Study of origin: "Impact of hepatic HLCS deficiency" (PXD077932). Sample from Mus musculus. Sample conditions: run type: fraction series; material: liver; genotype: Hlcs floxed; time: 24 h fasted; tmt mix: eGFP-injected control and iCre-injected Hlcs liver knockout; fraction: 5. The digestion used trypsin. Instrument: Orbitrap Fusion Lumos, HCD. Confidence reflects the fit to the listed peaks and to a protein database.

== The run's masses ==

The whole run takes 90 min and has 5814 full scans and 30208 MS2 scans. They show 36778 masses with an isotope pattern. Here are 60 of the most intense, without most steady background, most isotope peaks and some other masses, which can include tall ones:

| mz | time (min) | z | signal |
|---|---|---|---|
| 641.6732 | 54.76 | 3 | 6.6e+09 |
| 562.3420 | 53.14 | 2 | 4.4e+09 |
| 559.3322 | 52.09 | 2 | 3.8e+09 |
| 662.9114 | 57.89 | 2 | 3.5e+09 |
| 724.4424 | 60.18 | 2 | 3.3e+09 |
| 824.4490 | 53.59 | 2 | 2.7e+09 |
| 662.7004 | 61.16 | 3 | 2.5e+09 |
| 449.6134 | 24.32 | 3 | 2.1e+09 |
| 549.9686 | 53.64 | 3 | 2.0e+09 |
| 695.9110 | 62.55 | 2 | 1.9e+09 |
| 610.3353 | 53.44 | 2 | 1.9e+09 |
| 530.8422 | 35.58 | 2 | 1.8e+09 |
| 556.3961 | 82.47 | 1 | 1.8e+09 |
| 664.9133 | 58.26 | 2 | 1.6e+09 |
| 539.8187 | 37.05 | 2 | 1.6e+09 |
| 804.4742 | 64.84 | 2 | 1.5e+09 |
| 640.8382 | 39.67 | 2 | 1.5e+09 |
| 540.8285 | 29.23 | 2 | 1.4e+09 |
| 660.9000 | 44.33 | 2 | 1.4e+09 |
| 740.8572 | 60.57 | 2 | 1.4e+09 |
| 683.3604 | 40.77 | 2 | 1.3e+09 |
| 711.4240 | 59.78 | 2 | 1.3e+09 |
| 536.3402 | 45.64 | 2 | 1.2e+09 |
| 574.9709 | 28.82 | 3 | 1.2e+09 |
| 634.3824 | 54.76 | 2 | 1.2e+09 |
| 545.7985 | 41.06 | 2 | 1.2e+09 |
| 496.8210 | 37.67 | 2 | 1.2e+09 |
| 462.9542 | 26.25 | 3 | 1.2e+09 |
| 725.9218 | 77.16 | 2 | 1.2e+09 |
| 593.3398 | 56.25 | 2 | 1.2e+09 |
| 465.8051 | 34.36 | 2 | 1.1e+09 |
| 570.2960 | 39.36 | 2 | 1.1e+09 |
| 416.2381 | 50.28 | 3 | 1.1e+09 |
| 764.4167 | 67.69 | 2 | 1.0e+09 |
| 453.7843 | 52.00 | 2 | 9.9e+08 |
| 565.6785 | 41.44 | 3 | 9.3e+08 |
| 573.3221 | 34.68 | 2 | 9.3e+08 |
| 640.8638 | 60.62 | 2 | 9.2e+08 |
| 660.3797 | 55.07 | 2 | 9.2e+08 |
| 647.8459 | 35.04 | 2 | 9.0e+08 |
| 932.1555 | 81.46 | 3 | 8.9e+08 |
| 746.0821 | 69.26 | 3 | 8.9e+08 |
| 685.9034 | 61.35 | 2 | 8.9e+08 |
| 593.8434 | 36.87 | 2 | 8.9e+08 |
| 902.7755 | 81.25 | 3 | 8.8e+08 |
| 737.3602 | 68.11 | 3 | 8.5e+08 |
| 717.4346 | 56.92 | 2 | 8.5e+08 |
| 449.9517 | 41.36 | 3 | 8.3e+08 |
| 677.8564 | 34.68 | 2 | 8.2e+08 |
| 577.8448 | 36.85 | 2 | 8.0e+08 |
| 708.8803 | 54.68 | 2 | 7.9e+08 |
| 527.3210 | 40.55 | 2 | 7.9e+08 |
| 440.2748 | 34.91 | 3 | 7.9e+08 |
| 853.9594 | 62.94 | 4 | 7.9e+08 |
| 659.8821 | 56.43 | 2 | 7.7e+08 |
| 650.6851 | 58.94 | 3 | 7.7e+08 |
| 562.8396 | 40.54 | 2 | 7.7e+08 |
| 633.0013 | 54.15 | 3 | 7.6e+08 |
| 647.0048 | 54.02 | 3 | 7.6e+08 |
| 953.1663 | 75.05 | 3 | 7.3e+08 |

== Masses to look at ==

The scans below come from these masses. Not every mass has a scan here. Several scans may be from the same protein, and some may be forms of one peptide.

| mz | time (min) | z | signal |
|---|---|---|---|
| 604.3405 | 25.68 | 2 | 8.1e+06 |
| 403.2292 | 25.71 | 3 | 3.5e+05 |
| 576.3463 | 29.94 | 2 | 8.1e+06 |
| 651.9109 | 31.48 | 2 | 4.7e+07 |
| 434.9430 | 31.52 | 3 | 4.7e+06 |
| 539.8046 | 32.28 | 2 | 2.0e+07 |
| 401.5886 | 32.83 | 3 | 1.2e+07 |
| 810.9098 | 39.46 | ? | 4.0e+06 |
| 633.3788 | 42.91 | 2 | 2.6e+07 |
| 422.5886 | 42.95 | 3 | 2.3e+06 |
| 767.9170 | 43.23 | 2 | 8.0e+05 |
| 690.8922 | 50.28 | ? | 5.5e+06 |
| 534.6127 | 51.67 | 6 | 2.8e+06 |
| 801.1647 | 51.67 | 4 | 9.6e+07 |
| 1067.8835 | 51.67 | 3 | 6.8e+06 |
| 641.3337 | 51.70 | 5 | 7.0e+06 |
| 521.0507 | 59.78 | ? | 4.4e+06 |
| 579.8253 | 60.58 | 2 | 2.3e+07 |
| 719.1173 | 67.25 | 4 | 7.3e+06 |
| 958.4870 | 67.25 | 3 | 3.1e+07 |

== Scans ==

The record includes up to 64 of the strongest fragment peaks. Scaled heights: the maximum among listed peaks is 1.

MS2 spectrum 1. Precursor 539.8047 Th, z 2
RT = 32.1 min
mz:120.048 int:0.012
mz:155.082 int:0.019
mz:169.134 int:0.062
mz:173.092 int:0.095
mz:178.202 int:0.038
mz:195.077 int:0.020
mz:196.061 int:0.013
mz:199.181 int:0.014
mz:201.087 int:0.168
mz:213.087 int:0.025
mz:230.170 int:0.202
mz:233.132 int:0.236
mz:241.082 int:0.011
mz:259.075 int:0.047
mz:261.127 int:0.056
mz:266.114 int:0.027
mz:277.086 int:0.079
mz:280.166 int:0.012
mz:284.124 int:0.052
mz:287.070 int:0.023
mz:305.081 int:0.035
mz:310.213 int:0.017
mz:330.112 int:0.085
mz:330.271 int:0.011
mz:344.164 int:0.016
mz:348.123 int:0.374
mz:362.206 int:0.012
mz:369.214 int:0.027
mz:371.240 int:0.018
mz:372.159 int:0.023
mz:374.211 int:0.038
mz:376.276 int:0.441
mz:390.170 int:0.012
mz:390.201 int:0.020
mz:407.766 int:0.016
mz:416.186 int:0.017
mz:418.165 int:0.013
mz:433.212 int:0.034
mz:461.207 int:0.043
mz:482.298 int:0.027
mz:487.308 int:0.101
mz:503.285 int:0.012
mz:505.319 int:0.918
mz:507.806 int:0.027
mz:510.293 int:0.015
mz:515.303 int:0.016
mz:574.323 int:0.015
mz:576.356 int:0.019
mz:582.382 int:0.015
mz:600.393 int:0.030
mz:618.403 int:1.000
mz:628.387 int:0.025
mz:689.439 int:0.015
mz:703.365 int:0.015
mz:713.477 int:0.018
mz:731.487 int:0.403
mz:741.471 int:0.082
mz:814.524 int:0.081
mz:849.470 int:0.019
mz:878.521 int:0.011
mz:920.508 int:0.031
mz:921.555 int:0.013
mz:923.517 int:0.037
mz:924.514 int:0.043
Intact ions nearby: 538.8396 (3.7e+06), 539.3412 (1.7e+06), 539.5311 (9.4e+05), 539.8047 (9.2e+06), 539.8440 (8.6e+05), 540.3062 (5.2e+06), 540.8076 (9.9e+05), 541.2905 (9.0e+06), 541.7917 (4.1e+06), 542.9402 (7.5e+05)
Matched peaks: 376.276 [y1], 505.319 [y2], 618.403 [y3], 731.487 [y4], 878.521 [y5], 201.087 [b2], 348.123 [b3], 461.207 [b4], 487.308 [y2-H2O], 600.393 [y3-H2O], 713.477 [y4-H2O], 814.524 [y5-CH4SO], 284.124 [b3-CH4SO], 330.112 [b3-H2O], 510.293 [b5-CH4SO], 173.092 [a2], 433.212 [a4], 507.806 [prec-CH4SO²⁺], 233.132 [int(M[+15.9949]I-CO)], 259.075 [int(EM[+15.9949]-H2O)], 261.127 [int(M[+15.9949]I)], 277.086 [int(EM[+15.9949])], 372.159 [int(EM[+15.9949]I-H2O)], 374.211 [int(M[+15.9949]II)], 390.170 [int(EM[+15.9949]I)], 230.170 [tag ion]
Plausible peptides:
1) AEM[+15.9949]IIEK[+229.1629], firm, 99%

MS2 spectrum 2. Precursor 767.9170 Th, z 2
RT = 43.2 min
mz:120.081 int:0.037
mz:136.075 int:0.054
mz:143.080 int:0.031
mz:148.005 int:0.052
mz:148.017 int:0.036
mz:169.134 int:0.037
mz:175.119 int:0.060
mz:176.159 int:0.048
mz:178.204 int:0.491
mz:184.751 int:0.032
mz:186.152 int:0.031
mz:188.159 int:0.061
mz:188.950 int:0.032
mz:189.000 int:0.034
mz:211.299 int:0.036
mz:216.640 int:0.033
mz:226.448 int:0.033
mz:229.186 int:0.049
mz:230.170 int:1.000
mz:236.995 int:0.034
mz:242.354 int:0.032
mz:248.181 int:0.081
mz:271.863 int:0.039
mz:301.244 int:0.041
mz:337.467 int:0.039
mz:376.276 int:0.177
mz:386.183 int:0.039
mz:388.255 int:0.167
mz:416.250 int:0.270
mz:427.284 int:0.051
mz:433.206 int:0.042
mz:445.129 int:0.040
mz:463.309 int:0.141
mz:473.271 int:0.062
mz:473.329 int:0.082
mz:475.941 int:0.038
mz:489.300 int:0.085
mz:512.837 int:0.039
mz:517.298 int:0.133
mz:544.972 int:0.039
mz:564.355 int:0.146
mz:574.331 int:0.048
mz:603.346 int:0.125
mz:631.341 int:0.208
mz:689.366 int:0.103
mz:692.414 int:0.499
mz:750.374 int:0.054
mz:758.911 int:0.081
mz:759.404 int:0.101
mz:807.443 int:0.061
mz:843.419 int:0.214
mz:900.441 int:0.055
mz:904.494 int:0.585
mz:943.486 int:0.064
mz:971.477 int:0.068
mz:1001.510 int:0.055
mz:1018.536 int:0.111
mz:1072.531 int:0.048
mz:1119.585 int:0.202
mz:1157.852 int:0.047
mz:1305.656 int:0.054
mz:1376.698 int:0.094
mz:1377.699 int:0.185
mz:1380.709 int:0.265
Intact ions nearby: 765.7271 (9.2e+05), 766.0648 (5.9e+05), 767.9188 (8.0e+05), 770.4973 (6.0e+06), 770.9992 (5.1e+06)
Matched peaks: 376.276 [y1], 463.309 [y2], 564.355 [y3], 692.414 [y5], 807.443 [y6], 904.494 [y7], 1018.536 [y8], 1119.585 [y9], 416.250 [b1], 517.298 [b2], 631.341 [b3], 843.419 [b5], 900.441 [b6], 971.477 [b7], 1072.531 [b8], 1001.510 [y8-NH3], 388.255 [a1], 489.300 [a2], 603.346 [a3], 943.486 [a7], 758.911 [prec-H2O²⁺], 759.404 [prec-NH3²⁺], 230.170 [tag ion]
Plausible peptides:
1) [+229.1629]-WTNPDGATSK[+229.1629], firm, 99%

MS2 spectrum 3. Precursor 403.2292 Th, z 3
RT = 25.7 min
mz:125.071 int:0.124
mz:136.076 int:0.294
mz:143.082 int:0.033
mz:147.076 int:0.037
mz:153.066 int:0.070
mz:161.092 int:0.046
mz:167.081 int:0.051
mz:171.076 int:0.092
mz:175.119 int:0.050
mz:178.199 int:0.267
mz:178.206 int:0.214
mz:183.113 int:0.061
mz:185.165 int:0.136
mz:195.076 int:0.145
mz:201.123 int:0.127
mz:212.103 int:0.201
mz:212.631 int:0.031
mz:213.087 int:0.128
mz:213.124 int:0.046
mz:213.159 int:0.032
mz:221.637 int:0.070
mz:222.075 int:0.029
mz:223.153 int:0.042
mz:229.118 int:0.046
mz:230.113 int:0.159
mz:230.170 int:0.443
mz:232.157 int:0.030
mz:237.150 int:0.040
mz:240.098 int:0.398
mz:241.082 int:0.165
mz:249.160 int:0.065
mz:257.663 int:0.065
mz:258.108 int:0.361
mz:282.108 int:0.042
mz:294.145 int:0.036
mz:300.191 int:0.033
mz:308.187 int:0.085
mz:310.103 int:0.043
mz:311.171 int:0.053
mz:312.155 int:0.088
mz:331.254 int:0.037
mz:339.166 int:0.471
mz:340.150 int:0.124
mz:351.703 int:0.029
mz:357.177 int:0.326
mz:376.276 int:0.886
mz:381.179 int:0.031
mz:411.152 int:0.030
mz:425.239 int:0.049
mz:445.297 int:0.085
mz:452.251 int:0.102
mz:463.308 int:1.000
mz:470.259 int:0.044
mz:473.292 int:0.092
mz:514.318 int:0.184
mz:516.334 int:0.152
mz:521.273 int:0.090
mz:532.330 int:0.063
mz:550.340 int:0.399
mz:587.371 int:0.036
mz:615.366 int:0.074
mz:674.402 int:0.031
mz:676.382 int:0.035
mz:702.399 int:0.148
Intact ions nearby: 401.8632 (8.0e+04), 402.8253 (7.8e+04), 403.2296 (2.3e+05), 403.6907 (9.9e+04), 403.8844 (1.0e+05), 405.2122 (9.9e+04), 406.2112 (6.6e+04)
Matched peaks: 376.276 [y1], 463.308 [y2], 232.157 [y2²⁺], 550.340 [y3], 258.108 [b2], 357.177 [b3], 470.259 [b4], 445.297 [y2-H2O], 223.153 [y2-H2O²⁺], 532.330 [y3-H2O], 240.098 [b2-H2O], 241.082 [b2-NH3], 339.166 [b3-H2O], 340.150 [b3-NH3], 452.251 [b4-H2O], 230.113 [a2], 183.113 [int(IS-H2O)], 185.165 [int(VI-CO)], 201.123 [int(IS)], 213.159 [int(VI)], 229.118 [int(EV)], 300.191 [int(VIS)], 230.170 [tag ion]
Plausible peptides:
1) QEVISTSSK[+229.1629], firm, 99%

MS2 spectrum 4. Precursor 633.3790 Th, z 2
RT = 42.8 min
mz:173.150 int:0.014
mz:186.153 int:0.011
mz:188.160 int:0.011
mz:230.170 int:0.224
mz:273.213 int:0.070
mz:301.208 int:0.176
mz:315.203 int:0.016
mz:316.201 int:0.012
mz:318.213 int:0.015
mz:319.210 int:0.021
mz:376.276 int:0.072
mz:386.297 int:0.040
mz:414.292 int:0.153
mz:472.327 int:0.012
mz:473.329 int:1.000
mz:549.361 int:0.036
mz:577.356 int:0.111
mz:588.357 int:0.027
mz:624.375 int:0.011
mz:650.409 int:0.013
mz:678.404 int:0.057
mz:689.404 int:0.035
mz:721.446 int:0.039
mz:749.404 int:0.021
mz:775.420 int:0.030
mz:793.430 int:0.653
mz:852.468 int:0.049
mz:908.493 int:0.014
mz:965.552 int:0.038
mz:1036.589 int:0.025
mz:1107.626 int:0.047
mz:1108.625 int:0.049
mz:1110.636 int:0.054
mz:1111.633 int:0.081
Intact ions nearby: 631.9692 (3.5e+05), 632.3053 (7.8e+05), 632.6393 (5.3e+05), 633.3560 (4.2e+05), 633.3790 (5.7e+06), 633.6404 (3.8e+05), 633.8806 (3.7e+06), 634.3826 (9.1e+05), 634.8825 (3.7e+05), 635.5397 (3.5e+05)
Matched peaks: 376.276 [y1], 473.329 [y2], 588.357 [y3], 689.404 [y4], 852.468 [y5], 965.552 [y6], 301.208 [b1], 414.292 [b2], 577.356 [b3], 678.404 [b4], 793.430 [b5], 775.420 [b5-H2O], 273.213 [a1], 386.297 [a2], 549.361 [a3], 650.409 [a4], 624.375 [prec-H2O²⁺], 230.170 [tag ion]
Plausible peptides:
1) [+229.1629]-ALYTDPK[+229.1629], firm, 99%

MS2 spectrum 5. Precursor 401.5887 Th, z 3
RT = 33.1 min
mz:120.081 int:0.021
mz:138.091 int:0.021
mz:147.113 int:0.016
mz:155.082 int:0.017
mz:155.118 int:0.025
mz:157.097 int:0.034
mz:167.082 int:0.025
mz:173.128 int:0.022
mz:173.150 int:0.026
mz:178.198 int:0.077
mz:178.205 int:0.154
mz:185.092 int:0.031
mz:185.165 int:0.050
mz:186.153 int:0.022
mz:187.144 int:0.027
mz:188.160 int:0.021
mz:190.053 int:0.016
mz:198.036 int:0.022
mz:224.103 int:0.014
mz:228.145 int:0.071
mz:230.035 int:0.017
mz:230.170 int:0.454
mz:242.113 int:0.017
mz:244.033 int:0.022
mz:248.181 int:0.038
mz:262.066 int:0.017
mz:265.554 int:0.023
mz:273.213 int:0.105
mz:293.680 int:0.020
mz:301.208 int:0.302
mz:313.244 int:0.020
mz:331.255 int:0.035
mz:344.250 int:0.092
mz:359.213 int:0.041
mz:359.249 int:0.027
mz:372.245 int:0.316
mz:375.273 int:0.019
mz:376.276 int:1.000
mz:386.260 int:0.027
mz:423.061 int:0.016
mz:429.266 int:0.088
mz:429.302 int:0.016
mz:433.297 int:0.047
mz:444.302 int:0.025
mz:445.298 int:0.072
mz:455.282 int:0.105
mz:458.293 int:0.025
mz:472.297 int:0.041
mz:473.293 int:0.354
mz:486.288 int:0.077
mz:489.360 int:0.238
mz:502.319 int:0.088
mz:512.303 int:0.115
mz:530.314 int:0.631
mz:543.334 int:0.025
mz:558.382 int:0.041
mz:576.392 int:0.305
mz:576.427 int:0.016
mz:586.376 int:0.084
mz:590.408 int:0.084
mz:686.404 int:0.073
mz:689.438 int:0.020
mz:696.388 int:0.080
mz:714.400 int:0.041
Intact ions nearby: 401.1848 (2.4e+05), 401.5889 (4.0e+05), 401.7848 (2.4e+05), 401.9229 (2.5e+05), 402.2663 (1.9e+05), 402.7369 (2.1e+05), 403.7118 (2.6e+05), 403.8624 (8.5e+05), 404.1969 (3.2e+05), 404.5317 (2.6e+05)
Matched peaks: 376.276 [y1], 489.360 [y2], 576.392 [y3], 301.208 [b1], 372.245 [b2], 473.293 [b3], 530.314 [b4], 714.400 [b6], 359.249 [y1-NH3], 558.382 [y3-H2O], 455.282 [b3-H2O], 512.303 [b4-H2O], 696.388 [b6-H2O], 273.213 [a1], 344.250 [a2], 445.298 [a3], 502.319 [a4], 686.404 [a6], 155.082 [int(GP)], 157.097 [int(PS-CO)], 167.082 [int(PS-H2O)], 185.092 [int(PS)], 224.103 [int(GPS-H2O)], 242.113 [int(GPS)], 230.170 [tag ion]
Plausible peptides:
1) [+229.1629]-AATGPSIK[+229.1629], firm, 99%

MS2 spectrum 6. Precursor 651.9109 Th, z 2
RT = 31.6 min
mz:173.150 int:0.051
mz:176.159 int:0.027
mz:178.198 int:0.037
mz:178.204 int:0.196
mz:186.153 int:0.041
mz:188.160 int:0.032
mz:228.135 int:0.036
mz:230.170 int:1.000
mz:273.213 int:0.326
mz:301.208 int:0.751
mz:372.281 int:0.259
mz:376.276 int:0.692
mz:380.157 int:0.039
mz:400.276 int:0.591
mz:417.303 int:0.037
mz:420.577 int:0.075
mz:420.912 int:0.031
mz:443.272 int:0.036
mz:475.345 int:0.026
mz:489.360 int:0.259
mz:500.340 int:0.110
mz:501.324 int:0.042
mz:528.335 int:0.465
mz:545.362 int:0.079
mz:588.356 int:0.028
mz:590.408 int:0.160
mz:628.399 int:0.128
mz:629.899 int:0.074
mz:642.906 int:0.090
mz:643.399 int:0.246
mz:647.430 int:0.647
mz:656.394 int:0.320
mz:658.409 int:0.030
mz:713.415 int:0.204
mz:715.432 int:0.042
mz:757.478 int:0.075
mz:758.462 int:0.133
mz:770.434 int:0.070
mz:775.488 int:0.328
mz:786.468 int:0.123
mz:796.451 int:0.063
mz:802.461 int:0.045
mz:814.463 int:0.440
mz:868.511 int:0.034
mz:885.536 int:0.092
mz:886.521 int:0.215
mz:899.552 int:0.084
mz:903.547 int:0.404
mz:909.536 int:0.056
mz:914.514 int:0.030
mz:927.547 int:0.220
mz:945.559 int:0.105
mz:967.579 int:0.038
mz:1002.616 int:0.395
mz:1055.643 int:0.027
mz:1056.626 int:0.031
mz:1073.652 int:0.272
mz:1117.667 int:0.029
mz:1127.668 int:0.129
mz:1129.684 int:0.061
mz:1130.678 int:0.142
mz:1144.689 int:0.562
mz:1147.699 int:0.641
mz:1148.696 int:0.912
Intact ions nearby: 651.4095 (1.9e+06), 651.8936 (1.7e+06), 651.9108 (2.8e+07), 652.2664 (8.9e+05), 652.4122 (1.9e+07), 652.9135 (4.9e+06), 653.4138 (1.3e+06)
Matched peaks: 376.276 [y1], 489.360 [y2], 590.408 [y3], 647.430 [y4], 775.488 [y5], 903.547 [y6], 1002.616 [y7], 301.208 [b1], 400.276 [b2], 528.335 [b3], 656.394 [b4], 713.415 [b5], 814.463 [b6], 927.547 [b7], 757.478 [y5-H2O], 758.462 [y5-NH3], 885.536 [y6-H2O], 886.521 [y6-NH3], 443.272 [y6-H2O²⁺], 796.451 [b6-H2O], 909.536 [b7-H2O], 273.213 [a1], 372.281 [a2], 500.340 [a3], 628.399 [a4], 786.468 [a6], 899.552 [a7], 642.906 [prec-H2O²⁺], 643.399 [prec-NH3²⁺], 228.135 [int(VQ)], 230.170 [tag ion]
Plausible peptides:
1) [+229.1629]-AVQQGTIK[+229.1629], firm, 99%

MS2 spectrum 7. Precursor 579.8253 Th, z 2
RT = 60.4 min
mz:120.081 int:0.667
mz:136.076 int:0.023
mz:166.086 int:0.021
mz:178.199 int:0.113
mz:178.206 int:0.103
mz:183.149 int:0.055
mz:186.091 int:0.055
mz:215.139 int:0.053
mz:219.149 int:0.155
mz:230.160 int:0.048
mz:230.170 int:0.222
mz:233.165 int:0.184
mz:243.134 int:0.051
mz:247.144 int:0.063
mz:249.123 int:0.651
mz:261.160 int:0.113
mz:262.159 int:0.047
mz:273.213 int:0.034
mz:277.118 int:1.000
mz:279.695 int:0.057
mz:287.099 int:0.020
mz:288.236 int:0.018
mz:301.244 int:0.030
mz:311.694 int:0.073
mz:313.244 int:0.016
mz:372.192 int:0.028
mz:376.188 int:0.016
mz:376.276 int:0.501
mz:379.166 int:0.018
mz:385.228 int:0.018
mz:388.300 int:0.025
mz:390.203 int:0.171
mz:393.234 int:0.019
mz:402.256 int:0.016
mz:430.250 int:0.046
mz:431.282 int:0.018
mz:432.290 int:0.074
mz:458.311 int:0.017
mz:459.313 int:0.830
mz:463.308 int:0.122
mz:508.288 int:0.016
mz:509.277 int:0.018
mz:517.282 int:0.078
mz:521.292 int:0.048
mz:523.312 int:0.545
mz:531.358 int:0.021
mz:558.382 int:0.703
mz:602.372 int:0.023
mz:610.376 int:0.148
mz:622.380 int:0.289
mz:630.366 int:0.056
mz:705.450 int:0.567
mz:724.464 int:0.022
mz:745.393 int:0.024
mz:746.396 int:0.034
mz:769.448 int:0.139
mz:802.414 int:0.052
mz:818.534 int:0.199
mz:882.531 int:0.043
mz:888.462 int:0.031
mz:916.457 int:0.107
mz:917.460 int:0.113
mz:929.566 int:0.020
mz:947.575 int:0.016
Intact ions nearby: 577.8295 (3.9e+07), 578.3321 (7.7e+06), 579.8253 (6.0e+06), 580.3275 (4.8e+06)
Matched peaks: 376.276 [y1], 523.312 [y2], 622.380 [y3], 769.448 [y4], 385.228 [y4²⁺], 882.531 [y5], 277.118 [b2], 390.203 [b3], 459.313 [y2-CH4SO], 558.382 [y3-CH4SO], 705.450 [y4-CH4SO], 818.534 [y5-CH4SO], 947.575 [y6-CH4SO], 372.192 [b3-H2O], 249.123 [a2], 215.139 [int(EL-CO)], 219.149 [int(FV-CO)], 233.165 [int(LF-CO)], 243.134 [int(EL)], 247.144 [int(FV)], 261.160 [int(LF)], 120.081 [F immonium], 230.170 [tag ion]
Plausible peptides:
1) FELFVM[+15.9949]K[+229.1629], firm, 99%

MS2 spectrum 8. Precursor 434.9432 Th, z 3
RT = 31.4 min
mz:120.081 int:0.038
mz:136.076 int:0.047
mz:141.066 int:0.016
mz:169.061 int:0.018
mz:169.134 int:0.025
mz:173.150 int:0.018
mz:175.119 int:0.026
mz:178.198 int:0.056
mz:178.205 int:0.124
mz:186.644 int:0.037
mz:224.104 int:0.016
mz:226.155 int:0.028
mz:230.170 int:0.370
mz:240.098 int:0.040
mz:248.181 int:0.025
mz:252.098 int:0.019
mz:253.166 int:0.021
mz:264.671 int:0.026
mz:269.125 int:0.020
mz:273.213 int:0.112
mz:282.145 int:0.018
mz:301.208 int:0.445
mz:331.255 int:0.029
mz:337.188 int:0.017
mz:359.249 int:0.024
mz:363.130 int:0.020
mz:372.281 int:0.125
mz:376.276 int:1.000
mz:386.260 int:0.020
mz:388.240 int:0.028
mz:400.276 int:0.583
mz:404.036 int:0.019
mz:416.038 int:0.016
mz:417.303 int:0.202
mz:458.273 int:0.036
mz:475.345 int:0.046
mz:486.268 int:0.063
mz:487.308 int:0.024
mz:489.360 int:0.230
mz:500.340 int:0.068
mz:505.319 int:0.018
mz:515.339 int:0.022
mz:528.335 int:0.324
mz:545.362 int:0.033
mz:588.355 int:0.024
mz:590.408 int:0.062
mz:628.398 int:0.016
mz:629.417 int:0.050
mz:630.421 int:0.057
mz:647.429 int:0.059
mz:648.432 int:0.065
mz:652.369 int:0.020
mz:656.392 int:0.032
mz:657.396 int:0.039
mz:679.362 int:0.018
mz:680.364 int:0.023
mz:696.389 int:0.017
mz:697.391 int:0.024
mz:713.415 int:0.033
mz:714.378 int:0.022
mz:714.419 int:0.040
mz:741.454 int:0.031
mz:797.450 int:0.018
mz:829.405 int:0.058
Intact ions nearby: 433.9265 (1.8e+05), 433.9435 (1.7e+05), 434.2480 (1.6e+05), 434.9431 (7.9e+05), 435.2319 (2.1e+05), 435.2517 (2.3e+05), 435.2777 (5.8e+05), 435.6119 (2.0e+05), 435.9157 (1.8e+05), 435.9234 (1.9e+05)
Same neutral mass as scan 6, in a different charge state and at about the same time. The peaks in common include scan 6's b2, b3, b4, b5, y1, y2, y3 and y4.
Matched peaks: 376.276 [y1], 489.360 [y2], 590.408 [y3], 647.429 [y4], 301.208 [b1], 400.276 [b2], 528.335 [b3], 656.392 [b4], 713.415 [b5], 359.249 [y1-NH3], 629.417 [y4-H2O], 696.389 [b5-NH3], 273.213 [a1], 372.281 [a2], 500.340 [a3], 628.398 [a4], 230.170 [tag ion]
Plausible peptides:
1) [+229.1629]-AVQQGTIK[+229.1629], firm, 99%

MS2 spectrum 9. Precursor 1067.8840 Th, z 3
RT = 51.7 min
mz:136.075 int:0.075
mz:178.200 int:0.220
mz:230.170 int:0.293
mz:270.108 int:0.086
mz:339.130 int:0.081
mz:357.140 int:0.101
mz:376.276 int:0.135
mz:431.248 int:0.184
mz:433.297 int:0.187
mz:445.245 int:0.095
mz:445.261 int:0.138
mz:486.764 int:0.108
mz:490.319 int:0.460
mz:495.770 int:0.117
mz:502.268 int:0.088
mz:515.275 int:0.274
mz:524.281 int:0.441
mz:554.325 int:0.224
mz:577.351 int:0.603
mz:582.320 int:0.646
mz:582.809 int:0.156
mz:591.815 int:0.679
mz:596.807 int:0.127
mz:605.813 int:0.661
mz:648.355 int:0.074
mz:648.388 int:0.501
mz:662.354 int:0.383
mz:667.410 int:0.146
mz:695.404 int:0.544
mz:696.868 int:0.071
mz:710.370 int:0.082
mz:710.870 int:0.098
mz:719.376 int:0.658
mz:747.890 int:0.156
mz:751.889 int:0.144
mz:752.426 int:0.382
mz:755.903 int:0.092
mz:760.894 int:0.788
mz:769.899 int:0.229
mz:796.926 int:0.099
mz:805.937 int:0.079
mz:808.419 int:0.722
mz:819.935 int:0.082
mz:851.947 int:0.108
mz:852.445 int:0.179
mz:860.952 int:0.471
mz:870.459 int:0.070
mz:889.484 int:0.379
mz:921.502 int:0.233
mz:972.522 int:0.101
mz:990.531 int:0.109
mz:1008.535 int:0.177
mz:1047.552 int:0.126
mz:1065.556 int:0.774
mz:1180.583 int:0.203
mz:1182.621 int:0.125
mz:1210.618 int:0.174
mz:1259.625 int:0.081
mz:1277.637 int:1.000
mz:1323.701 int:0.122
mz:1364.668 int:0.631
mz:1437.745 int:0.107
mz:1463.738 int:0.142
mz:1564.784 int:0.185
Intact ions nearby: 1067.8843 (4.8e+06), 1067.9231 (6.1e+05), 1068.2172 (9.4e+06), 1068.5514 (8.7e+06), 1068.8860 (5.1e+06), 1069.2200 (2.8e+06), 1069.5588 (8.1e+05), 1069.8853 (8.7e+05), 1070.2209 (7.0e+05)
Matched peaks: 376.276 [y1], 433.297 [y2], 490.319 [y3], 577.351 [y4], 648.388 [y5], 808.419 [y6], 921.502 [y7], 1008.535 [y8], 1065.556 [y9], 1180.583 [y10], 1277.637 [y11], 1364.668 [y12], 1463.738 [y13], 1564.784 [y14], 445.261 [b2], 582.320 [b3], 695.404 [b4], 752.426 [b5], 889.484 [b6], 445.245 [b6²⁺], 990.531 [b7], 495.770 [b7²⁺], 1047.552 [b8], 524.281 [b8²⁺], 1210.618 [b9], 605.813 [b9²⁺], 1323.701 [b10], 662.354 [b10²⁺], 1437.745 [b11], 719.376 [b11²⁺], 769.899 [b12²⁺], 1259.625 [y11-H2O], 972.522 [b7-H2O], 486.764 [b7-H2O²⁺], 515.275 [b8-H2O²⁺], 596.807 [b9-H2O²⁺], 710.370 [b11-H2O²⁺], 760.894 [b12-H2O²⁺], 860.952 [b14-H2O²⁺], 554.325 [a3], 667.410 [a4], 1182.621 [a9], 270.108 [int(PDG)], 357.140 [int(SPDG)], 136.075 [Y immonium], 230.170 [tag ion], 710.870 [b11-H2O²⁺ iso1]
Plausible peptides:
1) [+229.1629]-TNHIGHTGYLNTVTVSPDGSLC[+57.0215]ASGGK[+229.1629], firm, 99%

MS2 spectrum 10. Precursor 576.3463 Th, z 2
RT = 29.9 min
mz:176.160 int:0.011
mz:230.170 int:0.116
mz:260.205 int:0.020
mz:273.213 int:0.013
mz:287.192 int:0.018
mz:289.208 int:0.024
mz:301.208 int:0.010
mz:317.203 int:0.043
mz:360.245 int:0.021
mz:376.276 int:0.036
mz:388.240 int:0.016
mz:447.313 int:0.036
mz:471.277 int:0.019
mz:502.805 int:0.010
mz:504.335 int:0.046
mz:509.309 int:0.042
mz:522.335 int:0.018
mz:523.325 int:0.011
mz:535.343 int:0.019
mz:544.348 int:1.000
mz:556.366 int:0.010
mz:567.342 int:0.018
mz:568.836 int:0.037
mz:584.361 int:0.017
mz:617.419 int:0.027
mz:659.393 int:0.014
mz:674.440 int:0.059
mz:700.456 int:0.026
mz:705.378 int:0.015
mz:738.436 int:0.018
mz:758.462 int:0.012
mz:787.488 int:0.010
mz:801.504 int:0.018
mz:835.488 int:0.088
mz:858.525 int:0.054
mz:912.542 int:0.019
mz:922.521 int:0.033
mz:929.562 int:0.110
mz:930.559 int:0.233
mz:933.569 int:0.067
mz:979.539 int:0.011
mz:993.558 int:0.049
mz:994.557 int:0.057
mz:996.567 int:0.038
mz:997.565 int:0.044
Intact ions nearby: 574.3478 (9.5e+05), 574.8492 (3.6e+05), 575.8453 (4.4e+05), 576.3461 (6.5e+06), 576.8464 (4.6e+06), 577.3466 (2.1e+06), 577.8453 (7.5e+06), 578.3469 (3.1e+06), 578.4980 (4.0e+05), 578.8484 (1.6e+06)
Matched peaks: 376.276 [y1], 447.313 [y2], 738.436 [y5], 835.488 [y6], 317.203 [b1], 705.378 [b5], 289.208 [a1], 567.342 [prec-H2O²⁺], 230.170 [tag ion]
Plausible peptides:
1) [+229.1629]-SPYGAAK[+229.1629], tentative, 60%

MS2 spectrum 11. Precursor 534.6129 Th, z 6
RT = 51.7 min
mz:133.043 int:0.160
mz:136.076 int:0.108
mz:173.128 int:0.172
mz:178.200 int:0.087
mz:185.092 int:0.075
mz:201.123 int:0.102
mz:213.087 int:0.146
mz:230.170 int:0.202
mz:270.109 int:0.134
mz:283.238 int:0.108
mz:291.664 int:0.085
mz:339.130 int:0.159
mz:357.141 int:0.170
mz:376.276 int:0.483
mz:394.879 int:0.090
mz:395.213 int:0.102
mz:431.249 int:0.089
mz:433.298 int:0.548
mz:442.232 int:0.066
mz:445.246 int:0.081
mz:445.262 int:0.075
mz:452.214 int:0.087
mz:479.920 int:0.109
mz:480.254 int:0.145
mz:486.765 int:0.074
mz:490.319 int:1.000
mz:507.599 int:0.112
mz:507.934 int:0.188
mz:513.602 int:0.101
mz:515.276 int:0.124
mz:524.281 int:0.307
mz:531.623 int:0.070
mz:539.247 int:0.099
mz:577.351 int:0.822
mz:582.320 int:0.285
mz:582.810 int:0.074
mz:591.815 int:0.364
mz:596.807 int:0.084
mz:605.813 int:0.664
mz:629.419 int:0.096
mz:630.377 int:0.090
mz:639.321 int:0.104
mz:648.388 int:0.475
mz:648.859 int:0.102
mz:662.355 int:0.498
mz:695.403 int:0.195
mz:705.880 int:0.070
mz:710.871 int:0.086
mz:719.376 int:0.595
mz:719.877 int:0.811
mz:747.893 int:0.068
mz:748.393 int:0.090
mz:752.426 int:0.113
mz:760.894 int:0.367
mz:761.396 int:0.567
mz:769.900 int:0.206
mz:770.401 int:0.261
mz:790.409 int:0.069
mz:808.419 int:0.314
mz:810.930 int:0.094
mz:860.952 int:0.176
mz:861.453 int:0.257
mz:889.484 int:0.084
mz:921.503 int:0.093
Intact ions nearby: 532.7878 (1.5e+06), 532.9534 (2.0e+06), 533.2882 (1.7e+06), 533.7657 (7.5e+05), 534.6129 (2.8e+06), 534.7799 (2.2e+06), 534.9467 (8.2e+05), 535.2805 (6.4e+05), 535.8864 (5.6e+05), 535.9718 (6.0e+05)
Matched peaks: 376.276 [y1], 433.298 [y2], 490.319 [y3], 577.351 [y4], 648.388 [y5], 808.419 [y6], 921.503 [y7], 639.321 [y11²⁺], 445.262 [b2], 582.320 [b3], 291.664 [b3²⁺], 695.403 [b4], 752.426 [b5], 889.484 [b6], 445.246 [b6²⁺], 524.281 [b8²⁺], 605.813 [b9²⁺], 662.355 [b10²⁺], 719.376 [b11²⁺], 479.920 [b11³⁺], 769.900 [b12²⁺], 513.602 [b12³⁺], 630.377 [y5-H2O], 790.409 [y6-H2O], 486.765 [b7-H2O²⁺], 515.276 [b8-H2O²⁺], 596.807 [b9-H2O²⁺], 760.894 [b12-H2O²⁺], 860.952 [b14-H2O²⁺], 173.128 [int(TV-CO)], 185.092 [int(SP)], 201.123 [int(TV)], 213.087 [int(PD)], 270.109 [int(PDG)], 357.141 [int(SPDG)], 133.043 [C(cam) immonium], 136.076 [Y immonium], 230.170 [tag ion], 480.254 [b11³⁺ iso1], 719.877 [b11²⁺ iso1], 761.396 [b12-H2O²⁺ iso1], 770.401 [b12²⁺ iso1], 861.453 [b14-H2O²⁺ iso1]
Plausible peptides:
1) [+229.1629]-TNHIGHTGYLNTVTVSPDGSLC[+57.0215]ASGGK[+229.1629] via the M+1 peak, firm, 99%

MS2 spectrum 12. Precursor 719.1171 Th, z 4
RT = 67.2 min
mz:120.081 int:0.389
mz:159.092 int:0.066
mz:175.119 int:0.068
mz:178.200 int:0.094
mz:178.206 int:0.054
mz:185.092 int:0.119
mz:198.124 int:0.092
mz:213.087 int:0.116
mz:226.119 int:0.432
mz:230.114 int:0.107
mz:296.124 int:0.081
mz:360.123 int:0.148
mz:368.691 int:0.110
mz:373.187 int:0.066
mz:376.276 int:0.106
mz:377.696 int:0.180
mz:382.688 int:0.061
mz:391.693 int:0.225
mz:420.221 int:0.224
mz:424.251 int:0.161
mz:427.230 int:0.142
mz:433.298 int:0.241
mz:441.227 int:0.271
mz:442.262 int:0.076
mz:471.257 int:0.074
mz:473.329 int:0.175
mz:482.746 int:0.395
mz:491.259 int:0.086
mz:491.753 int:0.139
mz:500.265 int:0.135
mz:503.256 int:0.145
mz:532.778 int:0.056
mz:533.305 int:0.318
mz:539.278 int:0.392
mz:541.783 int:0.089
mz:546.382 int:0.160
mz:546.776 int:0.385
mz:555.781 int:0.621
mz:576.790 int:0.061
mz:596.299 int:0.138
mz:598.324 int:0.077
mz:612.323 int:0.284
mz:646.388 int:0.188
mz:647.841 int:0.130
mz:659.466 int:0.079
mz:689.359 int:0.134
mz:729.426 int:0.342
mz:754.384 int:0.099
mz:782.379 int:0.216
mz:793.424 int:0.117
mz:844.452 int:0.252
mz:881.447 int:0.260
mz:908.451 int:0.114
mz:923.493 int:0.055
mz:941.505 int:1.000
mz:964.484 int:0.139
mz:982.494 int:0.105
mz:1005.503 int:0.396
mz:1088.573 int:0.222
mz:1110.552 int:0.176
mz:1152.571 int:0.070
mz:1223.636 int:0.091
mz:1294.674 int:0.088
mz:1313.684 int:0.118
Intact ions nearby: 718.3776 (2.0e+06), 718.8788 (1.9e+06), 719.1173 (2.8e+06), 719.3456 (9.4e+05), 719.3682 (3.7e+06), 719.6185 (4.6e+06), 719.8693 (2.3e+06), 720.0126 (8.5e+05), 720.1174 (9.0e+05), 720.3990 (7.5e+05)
Matched peaks: 175.119 [y1], 420.221 [y4], 533.305 [y5], 646.388 [y6], 793.424 [y7], 908.451 [y8], 1005.503 [y9], 503.256 [y9²⁺], 1152.571 [y10], 576.790 [y10²⁺], 424.251 [b2], 539.278 [b3], 596.299 [b4], 782.379 [b5], 391.693 [b5²⁺], 881.447 [b6], 441.227 [b6²⁺], 982.494 [b7], 491.753 [b7²⁺], 1110.552 [b8], 555.781 [b8²⁺], 1223.636 [b9], 612.323 [b9²⁺], 1294.674 [b10], 647.841 [b10²⁺], 729.426 [y7-CH4SO], 844.452 [y8-CH4SO], 941.505 [y9-CH4SO], 471.257 [y9-CH4SO²⁺], 1088.573 [y10-CH4SO], 1313.684 [y12-CH4SO], 382.688 [b5-H2O²⁺], 964.484 [b7-H2O], 482.746 [b7-H2O²⁺], 546.776 [b8-H2O²⁺], 754.384 [a5], 185.092 [int(PD-CO)], 198.124 [int(PQ-CO)], 213.087 [int(PD)], 226.119 [int(PQ)], 230.114 [int(TQ)], 360.123 [int(PDM[+15.9949])], 373.187 [int(PQF)], 120.081 [F immonium], 159.092 [W immonium]
Plausible peptides:
1) [+229.1629]-GHN[+0.9840]GWVTQIATTPQFPDM[+15.9949]ILSASR, firm, 99%

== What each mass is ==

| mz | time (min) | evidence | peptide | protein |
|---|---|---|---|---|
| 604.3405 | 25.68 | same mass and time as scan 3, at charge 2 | QEVISTSSK[+229.1629] | Rack1 |
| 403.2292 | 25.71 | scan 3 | QEVISTSSK[+229.1629] | Rack1 |
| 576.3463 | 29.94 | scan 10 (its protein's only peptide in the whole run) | [+229.1629]-SPYGAAK[+229.1629] (uncertain) | Gmds, if the peptide is right (rests on one peptide) |
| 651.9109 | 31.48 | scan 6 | [+229.1629]-AVQQGTIK[+229.1629] | Scpep1 |
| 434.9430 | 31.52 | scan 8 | [+229.1629]-AVQQGTIK[+229.1629] | Scpep1 |
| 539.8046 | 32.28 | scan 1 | AEM[+15.9949]IIEK[+229.1629] | Scpep1 |
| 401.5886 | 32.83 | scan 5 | [+229.1629]-AATGPSIK[+229.1629] | Rack1 |
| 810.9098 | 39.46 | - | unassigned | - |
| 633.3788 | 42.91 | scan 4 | [+229.1629]-ALYTDPK[+229.1629] | Scpep1 |
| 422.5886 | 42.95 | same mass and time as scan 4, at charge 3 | [+229.1629]-ALYTDPK[+229.1629] | Scpep1 |
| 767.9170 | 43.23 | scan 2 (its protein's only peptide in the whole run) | [+229.1629]-WTNPDGATSK[+229.1629] | Tns2 (rests on one peptide) |
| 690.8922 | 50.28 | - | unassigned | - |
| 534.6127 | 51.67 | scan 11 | [+229.1629]-TNHIGHTGYLNTVTVSPDGSLC[+57.0215]ASGGK[+229.1629] via the M+1 peak | Rack1 |
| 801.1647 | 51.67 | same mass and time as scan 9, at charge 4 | [+229.1629]-TNHIGHTGYLNTVTVSPDGSLC[+57.0215]ASGGK[+229.1629] | Rack1 |
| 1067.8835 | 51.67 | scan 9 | [+229.1629]-TNHIGHTGYLNTVTVSPDGSLC[+57.0215]ASGGK[+229.1629] | Rack1 |
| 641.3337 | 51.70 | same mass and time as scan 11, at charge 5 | [+229.1629]-TNHIGHTGYLNTVTVSPDGSLC[+57.0215]ASGGK[+229.1629] via the M+1 peak | Rack1 |
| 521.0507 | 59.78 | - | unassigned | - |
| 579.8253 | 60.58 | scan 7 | FELFVM[+15.9949]K[+229.1629] | Kars1 |
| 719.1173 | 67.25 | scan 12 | [+229.1629]-GHN[+0.9840]GWVTQIATTPQFPDM[+15.9949]ILSASR | Rack1 |
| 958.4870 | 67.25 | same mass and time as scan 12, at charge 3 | [+229.1629]-GHN[+0.9840]GWVTQIATTPQFPDM[+15.9949]ILSASR | Rack1 |

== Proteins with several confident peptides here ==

- Scans 1, 4, 6 and 8: 3 peptides of Retinoid-inducible serine carboxypeptidase (Scpep1, Q920A5). These scans cover residues 183-190, 256-262 and 401-407 of its 452 residues.
- Scans 3, 5, 9, 11 and 12: 4 peptides of Small ribosomal subunit protein RACK1 (Rack1, P68040). These scans cover residues 13-36, 186-212, 250-257 and 272-280 of its 317 residues.